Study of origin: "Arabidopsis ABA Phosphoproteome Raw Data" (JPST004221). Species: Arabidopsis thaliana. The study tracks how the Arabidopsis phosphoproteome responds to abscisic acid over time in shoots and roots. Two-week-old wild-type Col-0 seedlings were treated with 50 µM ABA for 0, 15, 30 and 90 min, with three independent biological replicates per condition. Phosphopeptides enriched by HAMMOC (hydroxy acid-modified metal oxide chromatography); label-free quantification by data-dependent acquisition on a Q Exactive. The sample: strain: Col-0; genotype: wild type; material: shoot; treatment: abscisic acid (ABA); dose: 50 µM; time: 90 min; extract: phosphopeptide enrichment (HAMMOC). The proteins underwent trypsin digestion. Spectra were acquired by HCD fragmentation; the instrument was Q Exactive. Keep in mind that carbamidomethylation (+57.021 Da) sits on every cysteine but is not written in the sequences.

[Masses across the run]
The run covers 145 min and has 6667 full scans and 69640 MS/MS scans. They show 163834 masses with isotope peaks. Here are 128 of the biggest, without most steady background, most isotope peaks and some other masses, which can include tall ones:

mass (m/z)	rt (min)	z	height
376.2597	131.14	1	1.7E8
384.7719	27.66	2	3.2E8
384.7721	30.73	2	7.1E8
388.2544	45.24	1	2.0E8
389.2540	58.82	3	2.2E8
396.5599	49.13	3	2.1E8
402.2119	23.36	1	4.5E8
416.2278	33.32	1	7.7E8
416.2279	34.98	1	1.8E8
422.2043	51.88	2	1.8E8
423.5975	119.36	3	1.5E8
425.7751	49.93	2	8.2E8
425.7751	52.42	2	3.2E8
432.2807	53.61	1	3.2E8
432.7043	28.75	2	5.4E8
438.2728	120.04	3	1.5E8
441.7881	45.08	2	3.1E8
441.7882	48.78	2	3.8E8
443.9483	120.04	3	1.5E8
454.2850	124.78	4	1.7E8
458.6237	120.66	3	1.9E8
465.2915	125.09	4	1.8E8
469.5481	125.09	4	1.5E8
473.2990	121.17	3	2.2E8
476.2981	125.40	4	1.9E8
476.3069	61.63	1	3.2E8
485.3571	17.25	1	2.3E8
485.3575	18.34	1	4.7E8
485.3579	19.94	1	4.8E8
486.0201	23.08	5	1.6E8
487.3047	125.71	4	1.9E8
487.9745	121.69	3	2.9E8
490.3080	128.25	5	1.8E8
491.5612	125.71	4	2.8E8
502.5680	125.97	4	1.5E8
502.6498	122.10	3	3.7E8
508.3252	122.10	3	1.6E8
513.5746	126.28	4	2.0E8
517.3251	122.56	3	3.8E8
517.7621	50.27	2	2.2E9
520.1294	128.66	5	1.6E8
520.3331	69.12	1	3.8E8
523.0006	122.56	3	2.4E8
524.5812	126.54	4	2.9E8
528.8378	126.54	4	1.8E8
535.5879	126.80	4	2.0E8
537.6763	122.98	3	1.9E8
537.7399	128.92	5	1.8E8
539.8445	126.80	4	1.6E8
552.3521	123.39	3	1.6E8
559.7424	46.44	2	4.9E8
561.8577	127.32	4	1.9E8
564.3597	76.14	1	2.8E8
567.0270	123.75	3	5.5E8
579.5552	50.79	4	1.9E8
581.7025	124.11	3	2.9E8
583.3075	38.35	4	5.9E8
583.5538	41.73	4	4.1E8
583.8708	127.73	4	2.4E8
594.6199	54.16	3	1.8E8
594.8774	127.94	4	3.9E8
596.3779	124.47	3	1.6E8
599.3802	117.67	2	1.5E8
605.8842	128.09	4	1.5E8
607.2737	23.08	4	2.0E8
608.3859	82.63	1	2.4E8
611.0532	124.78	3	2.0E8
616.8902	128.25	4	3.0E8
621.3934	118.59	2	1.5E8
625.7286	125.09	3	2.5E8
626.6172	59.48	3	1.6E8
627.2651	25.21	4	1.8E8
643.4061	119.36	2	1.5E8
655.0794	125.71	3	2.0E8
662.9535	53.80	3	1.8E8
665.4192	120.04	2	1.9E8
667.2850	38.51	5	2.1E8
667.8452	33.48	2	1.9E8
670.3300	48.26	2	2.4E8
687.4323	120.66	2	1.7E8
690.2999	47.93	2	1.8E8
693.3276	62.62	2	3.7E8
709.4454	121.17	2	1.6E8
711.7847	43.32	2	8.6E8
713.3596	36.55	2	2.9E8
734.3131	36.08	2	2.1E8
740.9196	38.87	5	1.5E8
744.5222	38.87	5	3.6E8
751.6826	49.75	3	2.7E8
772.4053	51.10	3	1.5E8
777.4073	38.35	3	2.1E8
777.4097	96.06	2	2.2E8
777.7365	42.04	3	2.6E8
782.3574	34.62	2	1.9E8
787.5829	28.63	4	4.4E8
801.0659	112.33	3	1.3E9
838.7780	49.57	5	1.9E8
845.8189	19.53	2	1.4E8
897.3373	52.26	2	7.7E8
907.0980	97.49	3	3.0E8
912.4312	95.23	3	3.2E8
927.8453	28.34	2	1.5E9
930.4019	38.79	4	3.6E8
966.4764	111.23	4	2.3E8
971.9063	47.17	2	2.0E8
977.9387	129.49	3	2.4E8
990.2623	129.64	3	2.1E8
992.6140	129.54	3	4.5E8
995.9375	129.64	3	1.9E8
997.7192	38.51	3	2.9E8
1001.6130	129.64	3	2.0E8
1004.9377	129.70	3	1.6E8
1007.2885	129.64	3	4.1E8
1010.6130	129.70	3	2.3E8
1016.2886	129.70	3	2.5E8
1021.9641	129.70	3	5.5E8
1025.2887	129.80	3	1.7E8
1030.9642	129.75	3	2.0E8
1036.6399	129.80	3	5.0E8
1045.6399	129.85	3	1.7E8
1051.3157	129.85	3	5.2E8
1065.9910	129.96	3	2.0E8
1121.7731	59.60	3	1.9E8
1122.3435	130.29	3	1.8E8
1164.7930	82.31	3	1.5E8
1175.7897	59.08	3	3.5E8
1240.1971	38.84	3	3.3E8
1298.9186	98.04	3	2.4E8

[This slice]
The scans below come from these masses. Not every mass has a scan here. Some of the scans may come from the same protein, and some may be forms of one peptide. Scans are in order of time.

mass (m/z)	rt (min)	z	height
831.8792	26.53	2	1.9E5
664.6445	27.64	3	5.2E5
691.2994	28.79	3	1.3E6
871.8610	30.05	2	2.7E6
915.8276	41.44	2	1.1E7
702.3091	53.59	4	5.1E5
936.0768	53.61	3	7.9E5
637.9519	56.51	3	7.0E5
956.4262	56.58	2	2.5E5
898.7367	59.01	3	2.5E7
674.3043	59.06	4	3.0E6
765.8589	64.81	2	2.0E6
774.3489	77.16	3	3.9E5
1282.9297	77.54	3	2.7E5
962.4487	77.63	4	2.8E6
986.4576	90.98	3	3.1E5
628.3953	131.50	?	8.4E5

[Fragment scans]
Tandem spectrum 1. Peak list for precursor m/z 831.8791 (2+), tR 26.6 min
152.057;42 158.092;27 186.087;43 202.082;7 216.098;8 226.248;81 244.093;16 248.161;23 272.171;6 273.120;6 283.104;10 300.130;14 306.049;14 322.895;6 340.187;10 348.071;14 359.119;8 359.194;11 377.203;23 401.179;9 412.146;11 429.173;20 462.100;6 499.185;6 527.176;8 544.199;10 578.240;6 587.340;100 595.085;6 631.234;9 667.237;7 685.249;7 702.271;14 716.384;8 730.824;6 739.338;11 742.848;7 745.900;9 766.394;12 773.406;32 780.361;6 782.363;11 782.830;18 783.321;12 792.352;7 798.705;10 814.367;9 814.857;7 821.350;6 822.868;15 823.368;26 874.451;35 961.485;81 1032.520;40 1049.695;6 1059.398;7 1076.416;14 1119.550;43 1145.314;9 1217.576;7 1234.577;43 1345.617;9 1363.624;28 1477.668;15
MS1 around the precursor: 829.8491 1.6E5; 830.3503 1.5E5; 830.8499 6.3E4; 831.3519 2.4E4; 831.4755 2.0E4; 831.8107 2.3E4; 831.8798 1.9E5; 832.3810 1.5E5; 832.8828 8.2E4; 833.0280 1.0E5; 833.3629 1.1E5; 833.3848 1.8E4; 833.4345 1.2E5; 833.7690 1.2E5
Interpreted peaks: 248.161: y2 | 377.203: y3 | 587.340: y5 | 716.384: y6 | 773.406: y7 | 874.451: y8 | 961.485: y9 | 1032.520: y10 | 1119.550: y11 | 1234.577: y12 | 1363.624: y13 | 1477.668: y14 | 739.338: y14(2+) | 186.087: b2 | 300.130: b3 | 429.173: b4 | 544.199: b5 | 631.234: b6 | 702.271: b7 | 1076.416: b11 | 359.194: y3-18 | 1345.617: y13-18 | 730.824: y14-17(2+) | 283.104: b3-17 | 412.146: b4-17 | 527.176: b5-17 | 685.249: b7-17 | 1059.398: b11-17 | 158.092: a2 | 401.179: a4 | 822.868: p-18(2+) | 823.368: p-17(2+) | 216.098: NE-28 internal | 244.093: NE internal | 340.187: EPI internal | 359.119: NED internal
Top candidate: NANEDSASTGEPIETK (99%)
Protein: Brefeldin A-inhibited guanine nucleotide-exchange protein 5 (BIG5, F4IXW2)

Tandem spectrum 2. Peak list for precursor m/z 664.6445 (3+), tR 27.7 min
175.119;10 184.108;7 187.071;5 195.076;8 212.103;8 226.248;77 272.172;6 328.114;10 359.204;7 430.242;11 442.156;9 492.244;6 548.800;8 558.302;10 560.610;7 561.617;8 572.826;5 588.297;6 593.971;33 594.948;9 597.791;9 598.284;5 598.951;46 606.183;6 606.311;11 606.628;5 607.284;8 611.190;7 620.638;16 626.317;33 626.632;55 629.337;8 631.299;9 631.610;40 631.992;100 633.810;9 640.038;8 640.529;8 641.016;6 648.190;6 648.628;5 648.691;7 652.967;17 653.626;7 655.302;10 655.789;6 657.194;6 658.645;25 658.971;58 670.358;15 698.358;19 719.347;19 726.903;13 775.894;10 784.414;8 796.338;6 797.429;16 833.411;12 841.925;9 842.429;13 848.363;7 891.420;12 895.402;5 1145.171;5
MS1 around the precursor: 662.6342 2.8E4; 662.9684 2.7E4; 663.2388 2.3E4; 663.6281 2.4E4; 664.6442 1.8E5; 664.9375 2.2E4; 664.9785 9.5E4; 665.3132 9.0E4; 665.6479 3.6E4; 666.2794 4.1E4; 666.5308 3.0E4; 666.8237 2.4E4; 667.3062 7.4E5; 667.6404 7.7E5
Interpreted peaks: 175.119: y1 | 272.172: y2 | 359.204: y3 | 430.242: y4 | 558.302: y5 | 629.337: y6 | 796.338: y7 | 895.402: y8 | 597.791: y11(2+) | 655.302: y12(2+) | 719.347: y13(2+) | 775.894: y14(2+) | 833.411: y15(2+) | 626.632: y17(3+) | 212.103: b2 | 442.156: b4 | 698.358: y7-98 | 797.429: y8-98 | 548.800: y11-98(2+) | 606.311: y12-98(2+) | 670.358: y13-98(2+) | 726.903: y14-98(2+) | 784.414: y15-98(2+) | 841.925: y16-98(2+) | 195.076: b2-17 | 184.108: a2 | 631.992: p-98(3+) | 658.645: p-18(3+) | 658.971: p-17(3+) | 328.114: PDD internal | 842.429: y16-98(2+)+i
Top candidate: NPDDIKDNGKVS(+79.97)AQASPR (99%)
Protein: Brefeldin A-inhibited guanine nucleotide-exchange protein 5 (BIG5, F4IXW2)

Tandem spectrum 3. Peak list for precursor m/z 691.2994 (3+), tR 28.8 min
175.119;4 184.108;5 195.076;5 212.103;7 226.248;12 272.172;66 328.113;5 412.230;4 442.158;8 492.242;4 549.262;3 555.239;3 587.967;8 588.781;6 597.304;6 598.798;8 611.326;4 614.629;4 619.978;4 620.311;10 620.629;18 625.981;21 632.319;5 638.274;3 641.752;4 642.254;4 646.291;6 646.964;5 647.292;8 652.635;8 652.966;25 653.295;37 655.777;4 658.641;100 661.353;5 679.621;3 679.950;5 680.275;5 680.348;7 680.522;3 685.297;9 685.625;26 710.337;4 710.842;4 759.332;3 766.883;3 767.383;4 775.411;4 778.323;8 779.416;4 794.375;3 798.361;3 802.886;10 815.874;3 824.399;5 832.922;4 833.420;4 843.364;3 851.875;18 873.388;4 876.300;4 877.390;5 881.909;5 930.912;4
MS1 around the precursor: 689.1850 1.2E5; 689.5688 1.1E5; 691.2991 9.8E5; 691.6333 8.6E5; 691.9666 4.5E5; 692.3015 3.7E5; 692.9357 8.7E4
Against scan 2, the neutral mass is about 79.96 Da heavier. The peaks in common include scan 2's b2, b4, y1 and y2. Shifted by that mass, divided by the ion's charge: that scan's y5 to 638.274, y7 to 876.300, y13(2+) to 759.332, y14(2+) to 815.874, y15(2+) to 873.388.
Interpreted peaks: 175.119: y1 | 272.172: y2 | 638.274: y5 | 876.300: y7 | 759.332: y13(2+) | 815.874: y14(2+) | 873.388: y15(2+) | 930.912: y16(2+) | 212.103: b2 | 442.158: b4 | 555.239: b5 | 798.361: b7 | 549.262: b10(2+) | 598.798: b11(2+) | 412.230: y4-98 | 611.326: y6-98 | 778.323: y7-98 | 877.390: y8-98 | 588.781: y11-98(2+) | 646.291: y12-98(2+) | 710.337: y13-98(2+) | 766.883: y14-98(2+) | 824.399: y15-98(2+) | 881.909: y16-98(2+) | 195.076: b2-17 | 851.875: b16-98(2+) | 184.108: a2 | 658.641: p-98(3+) | 685.297: p-18(3+) | 685.625: p-17(3+) | 328.113: PDD internal | 710.842: y13-98(2+)+i | 767.383: y14-98(2+)+i
Top candidate: NPDDIKDNGKVS(+79.97)AQAS(+79.97)PR (99%)
Protein: Brefeldin A-inhibited guanine nucleotide-exchange protein 5 (BIG5, F4IXW2)

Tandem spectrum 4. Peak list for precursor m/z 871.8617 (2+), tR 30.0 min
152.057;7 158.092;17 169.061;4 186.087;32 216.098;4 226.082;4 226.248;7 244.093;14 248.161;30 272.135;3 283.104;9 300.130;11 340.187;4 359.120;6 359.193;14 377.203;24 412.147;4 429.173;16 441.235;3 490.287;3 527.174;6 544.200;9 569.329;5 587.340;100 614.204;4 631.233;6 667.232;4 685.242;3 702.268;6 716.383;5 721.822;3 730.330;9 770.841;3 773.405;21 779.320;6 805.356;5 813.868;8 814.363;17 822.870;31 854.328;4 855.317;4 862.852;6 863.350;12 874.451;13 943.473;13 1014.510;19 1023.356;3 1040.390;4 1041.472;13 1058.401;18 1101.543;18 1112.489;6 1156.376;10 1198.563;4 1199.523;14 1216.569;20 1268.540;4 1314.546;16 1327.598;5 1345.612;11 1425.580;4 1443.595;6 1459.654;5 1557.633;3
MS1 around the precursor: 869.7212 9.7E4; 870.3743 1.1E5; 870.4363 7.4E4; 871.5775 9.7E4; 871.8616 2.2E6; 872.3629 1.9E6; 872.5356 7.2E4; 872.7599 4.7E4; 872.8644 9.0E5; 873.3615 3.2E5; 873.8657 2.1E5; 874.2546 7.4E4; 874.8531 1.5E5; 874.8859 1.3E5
Compared with scan 1, this peptide measures about 79.97 Da heavier. The peaks in common include that scan's b6, b7, y2, y3, y5, y6, y7 and y8. Shifted by that mass: scan 1's b11 to 1156.376, y10 to 1112.489, y11 to 1199.523, y12 to 1314.546, y13 to 1443.595.
Interpreted peaks: 248.161: y2 | 377.203: y3 | 490.287: y4 | 587.340: y5 | 716.383: y6 | 773.405: y7 | 874.451: y8 | 1112.489: y10 | 1199.523: y11 | 1314.546: y12 | 1443.595: y13 | 1557.633: y14 | 779.320: y14(2+) | 186.087: b2 | 300.130: b3 | 429.173: b4 | 544.200: b5 | 631.233: b6 | 702.268: b7 | 1156.376: b11 | 359.193: y3-18 | 569.329: y5-18 | 943.473: y9-98 | 1014.510: y10-98 | 1101.543: y11-98 | 1216.569: y12-98 | 1345.612: y13-98 | 1425.580: y13-18 | 1459.654: y14-98 | 730.330: y14-98(2+) | 169.061: b2-17 | 283.104: b3-17 | 412.147: b4-17 | 527.174: b5-17 | 614.204: b6-17 | 685.242: b7-17 | 1058.401: b11-98 | 1268.540: b13-98 | 158.092: a2 | 272.135: a3 | 822.870: p-98(2+) | 862.852: p-18(2+) | 863.350: p-17(2+) | 216.098: NE-28 internal | 226.082: NE-18 internal | 244.093: NE internal | 340.187: EPI internal | 359.120: NED internal | 441.235: PIET internal
Top candidate: NANEDSAS(+79.97)TGEPIETK (95%)
Protein: Brefeldin A-inhibited guanine nucleotide-exchange protein 5 (BIG5, F4IXW2)

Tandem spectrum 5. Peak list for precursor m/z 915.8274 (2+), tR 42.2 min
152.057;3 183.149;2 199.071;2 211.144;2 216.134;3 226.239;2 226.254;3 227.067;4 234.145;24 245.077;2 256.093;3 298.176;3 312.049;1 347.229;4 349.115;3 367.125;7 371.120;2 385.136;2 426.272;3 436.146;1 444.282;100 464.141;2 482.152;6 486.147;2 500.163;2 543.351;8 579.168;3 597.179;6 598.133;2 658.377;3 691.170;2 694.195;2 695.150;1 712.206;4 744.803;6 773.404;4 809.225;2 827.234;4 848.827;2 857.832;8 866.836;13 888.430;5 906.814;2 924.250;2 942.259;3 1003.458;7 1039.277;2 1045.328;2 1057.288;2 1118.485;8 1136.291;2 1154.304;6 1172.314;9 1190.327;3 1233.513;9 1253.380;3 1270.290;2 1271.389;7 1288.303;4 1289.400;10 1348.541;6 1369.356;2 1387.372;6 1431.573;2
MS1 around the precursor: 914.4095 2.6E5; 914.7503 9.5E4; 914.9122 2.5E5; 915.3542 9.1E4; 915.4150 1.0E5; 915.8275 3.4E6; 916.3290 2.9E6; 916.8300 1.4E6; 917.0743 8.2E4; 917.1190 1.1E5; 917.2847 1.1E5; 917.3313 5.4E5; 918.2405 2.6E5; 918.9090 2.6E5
Interpreted peaks: 234.145: y2 | 347.229: y3 | 444.282: y4 | 543.351: y5 | 658.377: y6 | 773.404: y7 | 888.430: y8 | 1003.458: y9 | 1118.485: y10 | 1233.513: y11 | 1348.541: y12 | 245.077: b2 | 1288.303: b11 | 1387.372: b12 | 216.134: y2-18 | 426.272: y4-18 | 1431.573: y13-98 | 744.803: y14-98(2+) | 227.067: b2-18 | 385.136: b4-98 | 500.163: b5-98 | 695.150: b6-18 | 1190.327: b11-98 | 1270.290: b11-18 | 1289.400: b12-98 | 1369.356: b12-18 | 866.836: p-98(2+) | 906.814: p-18(2+) | 183.149: PI-28 internal | 211.144: PI internal | 298.176: PIS internal
Top candidate: EDGT(+79.97)DDDDDDDVPISK (99%)
Protein: DNA topoisomerase 1 alpha (TOP1A, P30181)

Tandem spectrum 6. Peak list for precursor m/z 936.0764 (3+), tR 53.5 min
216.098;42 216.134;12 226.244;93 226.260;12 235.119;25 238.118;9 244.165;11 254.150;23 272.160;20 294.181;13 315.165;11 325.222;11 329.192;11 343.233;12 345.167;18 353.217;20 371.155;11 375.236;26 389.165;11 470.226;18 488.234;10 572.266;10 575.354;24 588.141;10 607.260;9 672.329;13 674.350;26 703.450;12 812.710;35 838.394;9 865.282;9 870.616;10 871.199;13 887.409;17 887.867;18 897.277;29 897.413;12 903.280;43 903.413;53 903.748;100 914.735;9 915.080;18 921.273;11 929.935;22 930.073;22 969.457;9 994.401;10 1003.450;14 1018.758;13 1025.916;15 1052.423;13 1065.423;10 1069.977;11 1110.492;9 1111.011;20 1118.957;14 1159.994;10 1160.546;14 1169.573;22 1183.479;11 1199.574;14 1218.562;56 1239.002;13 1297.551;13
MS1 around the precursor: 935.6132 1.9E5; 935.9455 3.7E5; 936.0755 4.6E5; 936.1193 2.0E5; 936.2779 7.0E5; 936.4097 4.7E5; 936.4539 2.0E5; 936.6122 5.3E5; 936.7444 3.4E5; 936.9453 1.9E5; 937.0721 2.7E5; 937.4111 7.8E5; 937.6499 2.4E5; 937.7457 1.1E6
Interpreted peaks: 294.181: y2 | 575.354: y5 | 703.450: y6 | 1052.423: y19(2+) | 1159.994: y21(2+) | 389.165: b4 | 488.234: b5 | 1003.450: y19-98(2+) | 1111.011: y21-98(2+) | 1160.546: y22-98(2+) | 371.155: b4-18 | 470.226: b5-18 | 572.266: b11-18(2+) | 903.413: p-98(3+) | 914.735: p-64(3+) | 930.073: p-18(3+) | 325.222: KPV internal | 903.748: p-98(3+)+i
Top candidate: GTETVSKPVM(+15.99)DNGSGDS(+79.97)DDDKPLAFK (35%); GTETVSKPVM(+15.99)DNGS(+79.97)GDSDDDKPLAFK (25%)
Too few site-determining ions to place the modification firmly.
Protein: DNA topoisomerase 1 alpha (TOP1A, P30181), if the peptide is right

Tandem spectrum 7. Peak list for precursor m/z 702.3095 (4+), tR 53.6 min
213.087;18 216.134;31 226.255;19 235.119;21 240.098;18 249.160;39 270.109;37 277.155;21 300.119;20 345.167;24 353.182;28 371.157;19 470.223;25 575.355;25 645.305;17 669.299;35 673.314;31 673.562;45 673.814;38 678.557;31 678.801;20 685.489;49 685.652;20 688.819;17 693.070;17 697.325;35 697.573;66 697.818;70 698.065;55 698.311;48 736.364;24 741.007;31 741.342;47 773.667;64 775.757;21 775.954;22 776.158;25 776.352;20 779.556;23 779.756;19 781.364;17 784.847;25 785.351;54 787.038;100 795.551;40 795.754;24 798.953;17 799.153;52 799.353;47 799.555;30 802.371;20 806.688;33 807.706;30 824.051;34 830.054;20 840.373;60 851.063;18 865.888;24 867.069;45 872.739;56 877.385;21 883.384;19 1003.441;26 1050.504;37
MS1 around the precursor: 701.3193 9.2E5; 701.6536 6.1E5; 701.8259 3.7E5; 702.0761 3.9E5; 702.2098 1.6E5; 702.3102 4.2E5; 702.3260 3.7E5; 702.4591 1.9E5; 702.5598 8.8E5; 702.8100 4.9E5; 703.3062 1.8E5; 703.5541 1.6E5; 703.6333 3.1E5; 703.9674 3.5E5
Interpreted peaks: 575.355: y5 | 773.667: y21(3+) | 806.688: y22(3+) | 840.373: y23(3+) | 883.384: y24(3+) | 277.155: y2-17 | 645.305: y12-98(2+) | 688.819: y13-98(2+) | 1003.441: y19-98(2+) | 270.109: b3-18 | 371.157: b4-18 | 470.223: b5-18
Top candidate: GTETVSKPVM(+15.99)DNGSGDS(+79.97)DDDKPLAFK (75%); GTETVSKPVM(+15.99)DNGS(+79.97)GDSDDDKPLAFK (10%)
Too few site-determining ions to place the modification firmly.
Protein: DNA topoisomerase 1 alpha (TOP1A, P30181)

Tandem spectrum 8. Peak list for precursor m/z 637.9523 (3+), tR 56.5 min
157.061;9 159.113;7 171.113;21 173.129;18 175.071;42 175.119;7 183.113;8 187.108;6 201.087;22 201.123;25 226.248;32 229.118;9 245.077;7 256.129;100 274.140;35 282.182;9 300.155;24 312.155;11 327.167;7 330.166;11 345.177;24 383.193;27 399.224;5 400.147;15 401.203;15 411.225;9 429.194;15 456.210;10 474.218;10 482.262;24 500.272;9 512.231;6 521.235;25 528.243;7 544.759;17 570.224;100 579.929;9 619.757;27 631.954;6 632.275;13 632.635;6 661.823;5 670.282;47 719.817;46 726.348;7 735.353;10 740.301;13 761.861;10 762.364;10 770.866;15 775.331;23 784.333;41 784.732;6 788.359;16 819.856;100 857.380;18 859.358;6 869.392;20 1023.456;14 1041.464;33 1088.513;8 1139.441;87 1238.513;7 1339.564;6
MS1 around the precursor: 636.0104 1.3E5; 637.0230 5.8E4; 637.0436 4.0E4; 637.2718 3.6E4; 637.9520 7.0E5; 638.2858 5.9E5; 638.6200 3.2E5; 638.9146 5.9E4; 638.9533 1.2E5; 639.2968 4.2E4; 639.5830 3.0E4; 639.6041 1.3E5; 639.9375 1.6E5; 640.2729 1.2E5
Interpreted peaks: 400.147: y3 | 528.243: y4 | 788.359: y6 | 1139.441: y9 | 570.224: y9(2+) | 1238.513: y10 | 619.757: y10(2+) | 1339.564: y11 | 670.282: y11(2+) | 719.817: y12(2+) | 784.333: y13(2+) | 819.856: y14(2+) | 869.392: y15(2+) | 579.929: y15(3+) | 175.071: b2 | 274.140: b3 | 345.177: b4 | 474.218: b5 | 245.077: y2-18 | 857.380: y7-98 | 429.194: y7-98(2+) | 1041.464: y9-98 | 521.235: y9-98(2+) | 735.353: y13-98(2+) | 775.331: y13-18(2+) | 770.866: y14-98(2+) | 157.061: b2-18 | 256.129: b3-18 | 327.167: b4-18 | 456.210: b5-18 | 632.275: p-17(3+) | 159.113: SV-28 internal | 171.113: VA internal | 173.129: VT-28 internal | 183.113: VT-18 internal | 187.108: SV internal | 201.087: AE internal | 201.123: VT internal | 229.118: EV internal | 300.155: VAE internal | 312.155: EVT-18 internal | 330.166: EVT internal | 399.224: VAEV internal | 401.203: AEVT internal | 740.301: PSS(+79.97)PYK internal
Top candidate: SSVAEVTVPSS(+79.97)PYKHED (99%)
Protein: Brefeldin A-inhibited guanine nucleotide-exchange protein 5 (BIG5, F4IXW2)

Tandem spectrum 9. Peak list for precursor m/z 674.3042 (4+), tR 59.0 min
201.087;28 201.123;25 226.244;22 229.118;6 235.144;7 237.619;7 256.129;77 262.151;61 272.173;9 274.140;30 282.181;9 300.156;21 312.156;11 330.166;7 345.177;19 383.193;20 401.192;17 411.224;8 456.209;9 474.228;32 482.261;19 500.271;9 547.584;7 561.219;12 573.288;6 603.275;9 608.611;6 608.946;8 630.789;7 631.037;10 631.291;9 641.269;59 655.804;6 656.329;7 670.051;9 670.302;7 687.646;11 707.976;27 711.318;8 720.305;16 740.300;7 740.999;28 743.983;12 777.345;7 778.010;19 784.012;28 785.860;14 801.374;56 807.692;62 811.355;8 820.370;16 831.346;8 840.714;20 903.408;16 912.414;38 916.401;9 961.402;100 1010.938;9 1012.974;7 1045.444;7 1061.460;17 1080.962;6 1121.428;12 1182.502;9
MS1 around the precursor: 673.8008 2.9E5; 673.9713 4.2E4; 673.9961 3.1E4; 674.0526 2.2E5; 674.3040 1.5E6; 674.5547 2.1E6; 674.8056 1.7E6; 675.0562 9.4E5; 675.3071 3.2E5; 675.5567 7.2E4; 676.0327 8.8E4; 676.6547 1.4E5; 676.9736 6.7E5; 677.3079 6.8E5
Compared with scan 8, the neutral mass is about 782.35 Da heavier. The peaks in common include that scan's b3 and b4. Moved by the same mass, divided by the ion's charge: scan 8's y3 to 1182.502 (y10 here), y9(2+) to 961.402 (y16(2+) here), y10(2+) to 1010.938 (y17(2+) here), y11(2+) to 1061.460 (y18(2+) here).
Interpreted peaks: 262.151: y2 | 237.619: y4(2+) | 603.275: y5 | 801.374: y7 | 401.192: y7(2+) | 916.401: y8 | 1045.444: y9 | 1182.502: y10 | 655.804: y11(2+) | 785.860: y13(2+) | 961.402: y16(2+) | 641.269: y16(3+) | 1010.938: y17(2+) | 1061.460: y18(2+) | 707.976: y18(3+) | 784.012: y20(3+) | 807.692: y21(3+) | 630.789: y22(4+) | 274.140: b3 | 345.177: b4 | 573.288: b6 | 740.999: b20(3+) | 777.345: y13-17(2+) | 820.370: y14-98(2+) | 912.414: y16-98(2+) | 256.129: b3-18 | 456.209: b5-18 | 656.329: b7-18 | 670.051: p-17(4+) | 201.087: AE internal | 201.123: VT internal | 229.118: EV internal | 300.156: VAE internal | 312.156: EVT-18 internal | 330.166: EVT internal | 740.300: PSS(+79.97)PYK internal | 631.037: y22(4+)+i | 631.291: y22(4+)+2i | 670.302: p-17(4+)+i
Top candidate: SSVAEVTVPSS(+79.97)PYKHEDPTEPDSR (98%)
Protein: Brefeldin A-inhibited guanine nucleotide-exchange protein 5 (BIG5, F4IXW2)

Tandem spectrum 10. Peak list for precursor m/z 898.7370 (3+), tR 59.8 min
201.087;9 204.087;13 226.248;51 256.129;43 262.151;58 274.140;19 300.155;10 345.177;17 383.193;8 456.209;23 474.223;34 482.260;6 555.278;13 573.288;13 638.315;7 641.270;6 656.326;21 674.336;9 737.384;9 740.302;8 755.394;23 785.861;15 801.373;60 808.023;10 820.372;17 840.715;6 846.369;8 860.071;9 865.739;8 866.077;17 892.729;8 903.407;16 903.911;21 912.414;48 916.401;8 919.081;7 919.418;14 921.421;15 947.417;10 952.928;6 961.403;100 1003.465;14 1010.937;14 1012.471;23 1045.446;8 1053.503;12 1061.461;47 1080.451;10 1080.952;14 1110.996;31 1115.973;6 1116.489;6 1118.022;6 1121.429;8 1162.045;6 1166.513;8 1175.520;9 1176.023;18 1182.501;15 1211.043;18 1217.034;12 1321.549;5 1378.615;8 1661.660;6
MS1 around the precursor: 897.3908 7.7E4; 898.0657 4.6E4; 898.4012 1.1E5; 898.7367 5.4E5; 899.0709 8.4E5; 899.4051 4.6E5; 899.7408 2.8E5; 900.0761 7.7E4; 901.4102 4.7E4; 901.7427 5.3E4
The same neutral mass as scan 9, at another charge. Recurring here: that scan's y7, y8, y9, y10, y13(2+), y16(2+), y17(2+) and y18(2+).
Interpreted peaks: 262.151: y2 | 801.373: y7 | 916.401: y8 | 1045.446: y9 | 1182.501: y10 | 785.861: y13(2+) | 961.403: y16(2+) | 1010.937: y17(2+) | 1061.461: y18(2+) | 1175.520: y20(2+) | 1211.043: y21(2+) | 840.715: y22(3+) | 274.140: b3 | 345.177: b4 | 474.223: b5 | 573.288: b6 | 674.336: b7 | 947.417: b17(2+) | 1110.996: b20(2+) | 1217.034: b22(2+) | 820.372: y14-98(2+) | 912.414: y16-98(2+) | 1012.471: y18-98(2+) | 1166.513: y20-18(2+) | 1162.045: y21-98(2+) | 256.129: b3-18 | 456.209: b5-18 | 555.278: b6-18 | 656.326: b7-18 | 755.394: b8-18 | 866.077: p-98(3+) | 892.729: p-18(3+) | 201.087: AE internal | 300.155: VAE internal | 740.302: PSS(+79.97)PYK internal | 1176.023: y20(2+)+i
Top candidate: SSVAEVTVPSS(+79.97)PYKHEDPTEPDSR (98%)
Protein: Brefeldin A-inhibited guanine nucleotide-exchange protein 5 (BIG5, F4IXW2)

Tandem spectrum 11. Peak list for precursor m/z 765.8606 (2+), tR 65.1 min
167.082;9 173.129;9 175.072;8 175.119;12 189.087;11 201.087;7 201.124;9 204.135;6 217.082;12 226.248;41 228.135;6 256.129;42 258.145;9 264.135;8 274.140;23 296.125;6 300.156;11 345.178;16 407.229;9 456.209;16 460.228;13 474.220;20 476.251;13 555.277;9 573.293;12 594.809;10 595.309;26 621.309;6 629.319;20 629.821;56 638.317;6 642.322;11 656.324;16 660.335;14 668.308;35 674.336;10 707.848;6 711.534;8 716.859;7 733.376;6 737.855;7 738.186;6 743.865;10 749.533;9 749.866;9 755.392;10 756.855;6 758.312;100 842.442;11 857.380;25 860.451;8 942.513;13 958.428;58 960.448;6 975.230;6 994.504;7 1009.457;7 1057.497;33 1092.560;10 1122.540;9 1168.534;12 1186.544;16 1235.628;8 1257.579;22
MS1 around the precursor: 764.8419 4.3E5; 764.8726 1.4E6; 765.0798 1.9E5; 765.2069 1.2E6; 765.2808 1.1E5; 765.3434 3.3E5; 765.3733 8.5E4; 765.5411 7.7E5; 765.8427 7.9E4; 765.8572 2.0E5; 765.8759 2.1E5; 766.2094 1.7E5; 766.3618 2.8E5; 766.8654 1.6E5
Relative to scan 8, the neutral mass is about 381.13 Da lighter. Recurring here: scan 8's b2, b3, b4 and b5. Shifted by that mass: scan 8's y6 to 407.229 (y3 here), y9 to 758.312 (y6 here), y10 to 857.380 (y7 here), y11 to 958.428 (y8 here).
Interpreted peaks: 407.229: y3 | 758.312: y6 | 857.380: y7 | 958.428: y8 | 1057.497: y9 | 1186.544: y10 | 1257.579: y11 | 175.072: b2 | 274.140: b3 | 345.178: b4 | 474.220: b5 | 573.293: b6 | 674.336: b7 | 476.251: y4-98 | 660.335: y6-98 | 860.451: y8-98 | 1168.534: y10-18 | 256.129: b3-18 | 456.209: b5-18 | 555.277: b6-18 | 656.324: b7-18 | 755.392: b8-18 | 756.855: p-18(2+) | 173.129: VT-28 internal | 201.087: AE internal | 201.124: VT internal | 258.145: SVA internal | 300.156: VAE internal
Top candidate: SSVAEVTVPSS(+79.97)PYK (95%)
Protein: Brefeldin A-inhibited guanine nucleotide-exchange protein 5 (BIG5, F4IXW2)

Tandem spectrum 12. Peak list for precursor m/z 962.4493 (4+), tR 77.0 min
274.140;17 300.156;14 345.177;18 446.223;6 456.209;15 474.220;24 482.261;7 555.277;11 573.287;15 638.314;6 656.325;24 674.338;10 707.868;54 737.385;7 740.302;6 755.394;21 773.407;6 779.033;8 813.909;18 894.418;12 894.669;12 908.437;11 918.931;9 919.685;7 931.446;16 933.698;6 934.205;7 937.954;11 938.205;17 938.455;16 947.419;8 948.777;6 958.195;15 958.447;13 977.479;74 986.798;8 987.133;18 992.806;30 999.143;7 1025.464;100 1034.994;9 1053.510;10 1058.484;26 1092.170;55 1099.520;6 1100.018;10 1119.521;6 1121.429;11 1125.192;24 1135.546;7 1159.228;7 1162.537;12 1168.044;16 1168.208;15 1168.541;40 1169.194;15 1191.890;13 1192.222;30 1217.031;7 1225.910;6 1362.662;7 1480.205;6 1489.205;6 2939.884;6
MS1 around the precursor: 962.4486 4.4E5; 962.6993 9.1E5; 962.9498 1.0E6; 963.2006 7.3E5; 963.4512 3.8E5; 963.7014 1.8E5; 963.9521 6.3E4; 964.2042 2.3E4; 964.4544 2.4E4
Against scan 10, this peptide measures about 1152.58 Da heavier. Recurring here: that scan's b3, b4, b5, b6, b7, b17(2+) and b22(2+).
Interpreted peaks: 707.868: y13(2+) | 813.909: y15(2+) | 977.479: y18(2+) | 1034.994: y19(2+) | 1099.520: y20(2+) | 1168.044: y21(2+) | 779.033: y21(3+) | 908.437: y24(3+) | 1025.464: y27(3+) | 1058.484: y28(3+) | 1092.170: y29(3+) | 1125.192: y30(3+) | 1168.208: y31(3+) | 1191.890: y32(3+) | 918.931: y33(4+) | 274.140: b3 | 345.177: b4 | 474.220: b5 | 573.287: b6 | 674.338: b7 | 773.407: b8 | 947.419: b17(2+) | 1217.031: b22(2+) | 456.209: b5-18 | 555.277: b6-18 | 656.325: b7-18 | 755.394: b8-18 | 446.223: a5 | 937.954: p-98(4+) | 958.195: p-17(4+) | 300.156: VAE internal | 740.302: PSS(+79.97)PYK internal | 938.205: p-98(4+)+i | 938.455: p-98(4+)+2i | 958.447: p-17(4+)+i | 1100.018: y20(2+)+i | 1168.541: y31(3+)+i | 1192.222: y32(3+)+i
Top candidate: SSVAEVTVPSS(+79.97)PYKHEDPTEPDSREEESPALGAIR (70%); SSVAEVTVPS(+79.97)SPYKHEDPTEPDSREEESPALGAIR (10%); SSVAEVTVPSSPY(+79.97)KHEDPTEPDSREEESPALGAIR (10%)
Too few site-determining ions to place the modification firmly.
Protein: Brefeldin A-inhibited guanine nucleotide-exchange protein 5 (BIG5, F4IXW2)

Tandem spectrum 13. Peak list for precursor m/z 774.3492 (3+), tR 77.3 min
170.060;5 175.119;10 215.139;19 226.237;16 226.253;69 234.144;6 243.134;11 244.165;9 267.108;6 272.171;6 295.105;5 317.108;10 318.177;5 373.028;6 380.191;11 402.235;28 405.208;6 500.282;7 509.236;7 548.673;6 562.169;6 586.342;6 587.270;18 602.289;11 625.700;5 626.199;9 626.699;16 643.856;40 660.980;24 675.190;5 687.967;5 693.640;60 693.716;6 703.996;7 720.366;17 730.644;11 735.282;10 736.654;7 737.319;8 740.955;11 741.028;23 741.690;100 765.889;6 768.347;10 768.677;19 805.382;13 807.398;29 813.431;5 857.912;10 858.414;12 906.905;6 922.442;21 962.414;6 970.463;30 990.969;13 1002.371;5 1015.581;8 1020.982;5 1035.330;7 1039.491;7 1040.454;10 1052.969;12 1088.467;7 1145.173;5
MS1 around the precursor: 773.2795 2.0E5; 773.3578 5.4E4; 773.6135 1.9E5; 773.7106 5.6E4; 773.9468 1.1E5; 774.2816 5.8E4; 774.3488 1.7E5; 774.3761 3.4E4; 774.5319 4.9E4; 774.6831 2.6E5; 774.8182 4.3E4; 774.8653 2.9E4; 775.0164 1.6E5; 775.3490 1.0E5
Interpreted peaks: 318.177: y3 | 405.208: y4 | 1015.581: y10 | 586.342: y11(2+) | 643.856: y12(2+) | 765.889: y14(2+) | 906.905: y16(2+) | 693.640: y18(3+) | 736.654: y19(3+) | 243.134: b2 | 380.191: b3 | 509.236: b4 | 1035.330: b8 | 500.282: y5-18 | 857.912: y16-98(2+) | 922.442: y17-98(2+) | 962.414: y17-18(2+) | 990.969: y18-98(2+) | 215.139: a2 | 741.690: p-98(3+) | 768.347: p-18(3+) | 768.677: p-17(3+) | 858.414: y16-98(2+)+i
Top candidate: IEHEDS(+79.97)EDDRPLSSILSGNK (90%)
Protein: DNA topoisomerase 1 alpha (TOP1A, P30181)

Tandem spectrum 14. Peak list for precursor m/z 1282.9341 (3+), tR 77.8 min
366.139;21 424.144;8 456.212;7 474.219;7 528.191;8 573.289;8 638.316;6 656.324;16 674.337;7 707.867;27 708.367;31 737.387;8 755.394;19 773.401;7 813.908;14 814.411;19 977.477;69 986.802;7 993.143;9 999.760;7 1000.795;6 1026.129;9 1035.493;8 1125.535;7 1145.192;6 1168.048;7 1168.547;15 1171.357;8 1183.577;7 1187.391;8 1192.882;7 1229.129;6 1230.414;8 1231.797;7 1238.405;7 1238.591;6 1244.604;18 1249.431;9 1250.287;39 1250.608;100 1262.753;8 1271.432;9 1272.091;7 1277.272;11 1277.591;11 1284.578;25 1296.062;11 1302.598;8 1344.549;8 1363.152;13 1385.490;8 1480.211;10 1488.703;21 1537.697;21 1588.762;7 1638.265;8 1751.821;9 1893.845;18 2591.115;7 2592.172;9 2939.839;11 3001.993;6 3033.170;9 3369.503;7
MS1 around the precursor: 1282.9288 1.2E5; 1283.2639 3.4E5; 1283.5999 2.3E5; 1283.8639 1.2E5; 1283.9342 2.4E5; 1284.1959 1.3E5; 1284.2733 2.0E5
Relative to scan 10, this peptide measures about 1152.59 Da heavier. Shared peaks include that scan's b5, b6 and b7. Shifted by that mass, divided by the ion's charge: scan 10's y16(2+) to 1537.697 (y27(2+) here), y20(2+) to 1751.821 (y31(2+) here).
Interpreted peaks: 707.867: y13(2+) | 813.908: y15(2+) | 977.477: y18(2+) | 1168.048: y21(2+) | 1537.697: y27(2+) | 1751.821: y31(2+) | 474.219: b5 | 573.289: b6 | 674.337: b7 | 773.401: b8 | 1893.845: b17 | 1488.703: y27-98(2+) | 1588.762: y29-98(2+) | 456.212: b5-18 | 656.324: b7-18 | 755.394: b8-18 | 1250.287: p-98(3+) | 1277.272: p-17(3+) | 708.367: y13(2+)+i | 814.411: y15(2+)+i | 1168.547: y21(2+)+i
Top candidate: SSVAEVTVPSS(+79.97)PYKHEDPTEPDSREEESPALGAIR (75%); SSVAEVTVPS(+79.97)SPYKHEDPTEPDSREEESPALGAIR (10%)
Too few site-determining ions to place the modification firmly.
Protein: Brefeldin A-inhibited guanine nucleotide-exchange protein 5 (BIG5, F4IXW2)

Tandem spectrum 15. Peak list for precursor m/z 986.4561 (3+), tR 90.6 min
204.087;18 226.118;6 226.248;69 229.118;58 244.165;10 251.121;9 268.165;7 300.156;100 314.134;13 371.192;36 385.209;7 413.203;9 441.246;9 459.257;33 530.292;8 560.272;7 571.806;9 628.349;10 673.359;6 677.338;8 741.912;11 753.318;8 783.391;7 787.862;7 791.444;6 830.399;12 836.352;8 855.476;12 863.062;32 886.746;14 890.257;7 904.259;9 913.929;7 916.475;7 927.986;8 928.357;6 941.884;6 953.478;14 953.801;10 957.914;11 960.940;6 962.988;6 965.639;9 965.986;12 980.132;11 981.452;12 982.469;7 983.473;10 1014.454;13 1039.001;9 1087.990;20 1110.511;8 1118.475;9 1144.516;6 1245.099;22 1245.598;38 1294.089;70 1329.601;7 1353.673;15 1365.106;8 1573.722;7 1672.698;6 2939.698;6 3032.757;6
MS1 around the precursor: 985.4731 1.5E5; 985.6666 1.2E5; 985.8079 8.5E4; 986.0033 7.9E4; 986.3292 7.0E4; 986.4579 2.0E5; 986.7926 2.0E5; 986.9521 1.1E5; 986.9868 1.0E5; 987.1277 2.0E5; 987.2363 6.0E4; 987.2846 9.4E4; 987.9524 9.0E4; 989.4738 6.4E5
Interpreted peaks: 459.257: y5 | 530.292: y6 | 1110.511: y12 | 836.352: y17(2+) | 957.914: y19(2+) | 1014.454: y20(2+) | 1087.990: y21(2+) | 1294.089: y25(2+) | 1329.601: y26(2+) | 229.118: b2 | 300.156: b3 | 371.192: b4 | 783.391: b8 | 441.246: y5-18 | 1573.722: y17-98 | 1039.001: y21-98(2+) | 1245.099: y25-98(2+) | 953.801: p-98(3+) | 226.118: APG internal | 314.134: PTD internal | 413.203: PTDV internal | 560.272: PTDVF internal | 673.359: PTDVFI internal | 1245.598: y25-98(2+)+i
Top candidate: DLAAPTDVFIDKPPT(+79.97)GESSTM(+15.99)SAAPGTGK (50%); DLAAPTDVFIDKPPTGESSTM(+15.99)S(+79.97)AAPGTGK (15%); DLAAPTDVFIDKPPTGES(+79.97)STM(+15.99)SAAPGTGK (10%); DLAAPTDVFIDKPPTGESS(+79.97)TM(+15.99)SAAPGTGK (10%)
Too few site-determining ions to place the modification firmly.
Protein: Eukaryotic translation initiation factor 3 subunit G (AT9943_LOCUS10712, A0A7G2EKT1)

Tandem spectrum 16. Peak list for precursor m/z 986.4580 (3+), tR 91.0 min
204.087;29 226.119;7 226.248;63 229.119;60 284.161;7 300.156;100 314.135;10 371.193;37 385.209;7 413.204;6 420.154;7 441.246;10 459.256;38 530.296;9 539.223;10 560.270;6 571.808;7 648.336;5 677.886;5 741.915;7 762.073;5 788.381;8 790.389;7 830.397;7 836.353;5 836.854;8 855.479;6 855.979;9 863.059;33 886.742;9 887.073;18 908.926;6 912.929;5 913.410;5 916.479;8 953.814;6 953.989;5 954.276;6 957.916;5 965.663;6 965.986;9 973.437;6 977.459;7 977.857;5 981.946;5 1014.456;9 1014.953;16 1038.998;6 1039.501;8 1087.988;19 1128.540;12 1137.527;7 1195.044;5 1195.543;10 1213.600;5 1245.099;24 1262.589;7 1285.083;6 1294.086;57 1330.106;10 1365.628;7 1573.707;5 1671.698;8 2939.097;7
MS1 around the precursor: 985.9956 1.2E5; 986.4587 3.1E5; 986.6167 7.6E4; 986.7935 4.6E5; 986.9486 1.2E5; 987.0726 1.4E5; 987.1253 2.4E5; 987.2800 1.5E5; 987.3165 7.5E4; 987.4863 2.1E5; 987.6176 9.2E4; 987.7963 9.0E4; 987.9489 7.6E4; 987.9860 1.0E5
Interpreted peaks: 459.256: y5 | 530.296: y6 | 1671.698: y17 | 836.353: y17(2+) | 957.916: y19(2+) | 1014.456: y20(2+) | 1087.988: y21(2+) | 1137.527: y22(2+) | 1195.044: y23(2+) | 1294.086: y25(2+) | 886.742: y26(3+) | 229.119: b2 | 300.156: b3 | 371.193: b4 | 441.246: y5-18 | 1573.707: y17-98 | 908.926: y19-98(2+) | 1038.998: y21-98(2+) | 1245.099: y25-98(2+) | 1285.083: y25-18(2+) | 226.119: APG internal | 314.135: PTD internal | 413.204: PTDV internal | 560.270: PTDVF internal | 836.854: y17(2+)+i | 887.073: y26(3+)+i | 1014.953: y20(2+)+i | 1039.501: y21-98(2+)+i | 1195.543: y23(2+)+i
Top candidate: DLAAPTDVFIDKPPTGESSTM(+15.99)S(+79.97)AAPGTGK (35%); DLAAPTDVFIDKPPTGES(+79.97)STM(+15.99)SAAPGTGK (20%); DLAAPTDVFIDKPPTGESS(+79.97)TM(+15.99)SAAPGTGK (20%); DLAAPTDVFIDKPPTGESST(+79.97)M(+15.99)SAAPGTGK (15%)
Too few site-determining ions to place the modification firmly.
Protein: Eukaryotic translation initiation factor 3 subunit G (AT9943_LOCUS10712, A0A7G2EKT1)

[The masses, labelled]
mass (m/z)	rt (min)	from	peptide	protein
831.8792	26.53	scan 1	NANEDSASTGEPIETK	BIG5
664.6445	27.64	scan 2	NPDDIKDNGKVS(+79.97)AQASPR	BIG5
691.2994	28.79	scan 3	NPDDIKDNGKVS(+79.97)AQAS(+79.97)PR	BIG5
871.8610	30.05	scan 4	NANEDSAS(+79.97)TGEPIETK	BIG5
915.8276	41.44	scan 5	EDGT(+79.97)DDDDDDDVPISK	TOP1A
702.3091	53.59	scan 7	GTETVSKPVM(+15.99)DNGSGDS(+79.97)DDDKPLAFK (site uncertain)	TOP1A
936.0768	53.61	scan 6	GTETVSKPVM(+15.99)DNGSGDS(+79.97)DDDKPLAFK (only a guess)	TOP1A, if the peptide is right
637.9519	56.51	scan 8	SSVAEVTVPSS(+79.97)PYKHED	BIG5
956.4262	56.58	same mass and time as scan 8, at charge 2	SSVAEVTVPSS(+79.97)PYKHED	BIG5
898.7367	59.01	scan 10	SSVAEVTVPSS(+79.97)PYKHEDPTEPDSR	BIG5
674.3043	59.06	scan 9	SSVAEVTVPSS(+79.97)PYKHEDPTEPDSR	BIG5
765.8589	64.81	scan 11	SSVAEVTVPSS(+79.97)PYK	BIG5
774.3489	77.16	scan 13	IEHEDS(+79.97)EDDRPLSSILSGNK	TOP1A
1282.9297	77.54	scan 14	SSVAEVTVPSS(+79.97)PYKHEDPTEPDSREEESPALGAIR (site uncertain)	BIG5
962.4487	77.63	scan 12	SSVAEVTVPSS(+79.97)PYKHEDPTEPDSREEESPALGAIR (site uncertain)	BIG5
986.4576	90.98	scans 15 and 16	DLAAPTDVFIDKPPT(+79.97)GESSTM(+15.99)SAAPGTGK (site uncertain)	Eukaryotic translation initiation factor 3 subunit G (A0A7G2EKT1)
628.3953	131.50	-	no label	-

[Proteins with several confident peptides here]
- Scans 1, 2, 3, 4, 8, 9, 10, 11, 12 and 14: 6 peptides of Brefeldin A-inhibited guanine nucleotide-exchange protein 5 (BIG5, F4IXW2). These scans cover residues 549-564, 1424-1441 and 1504-1538 of its 1739 residues.
- Scans 5, 7 and 13: 3 peptides of DNA topoisomerase 1 alpha (TOP1A, P30181). These scans cover residues 2-27, 117-136 and 283-298 of its 916 residues. Scan 6 may belong here too.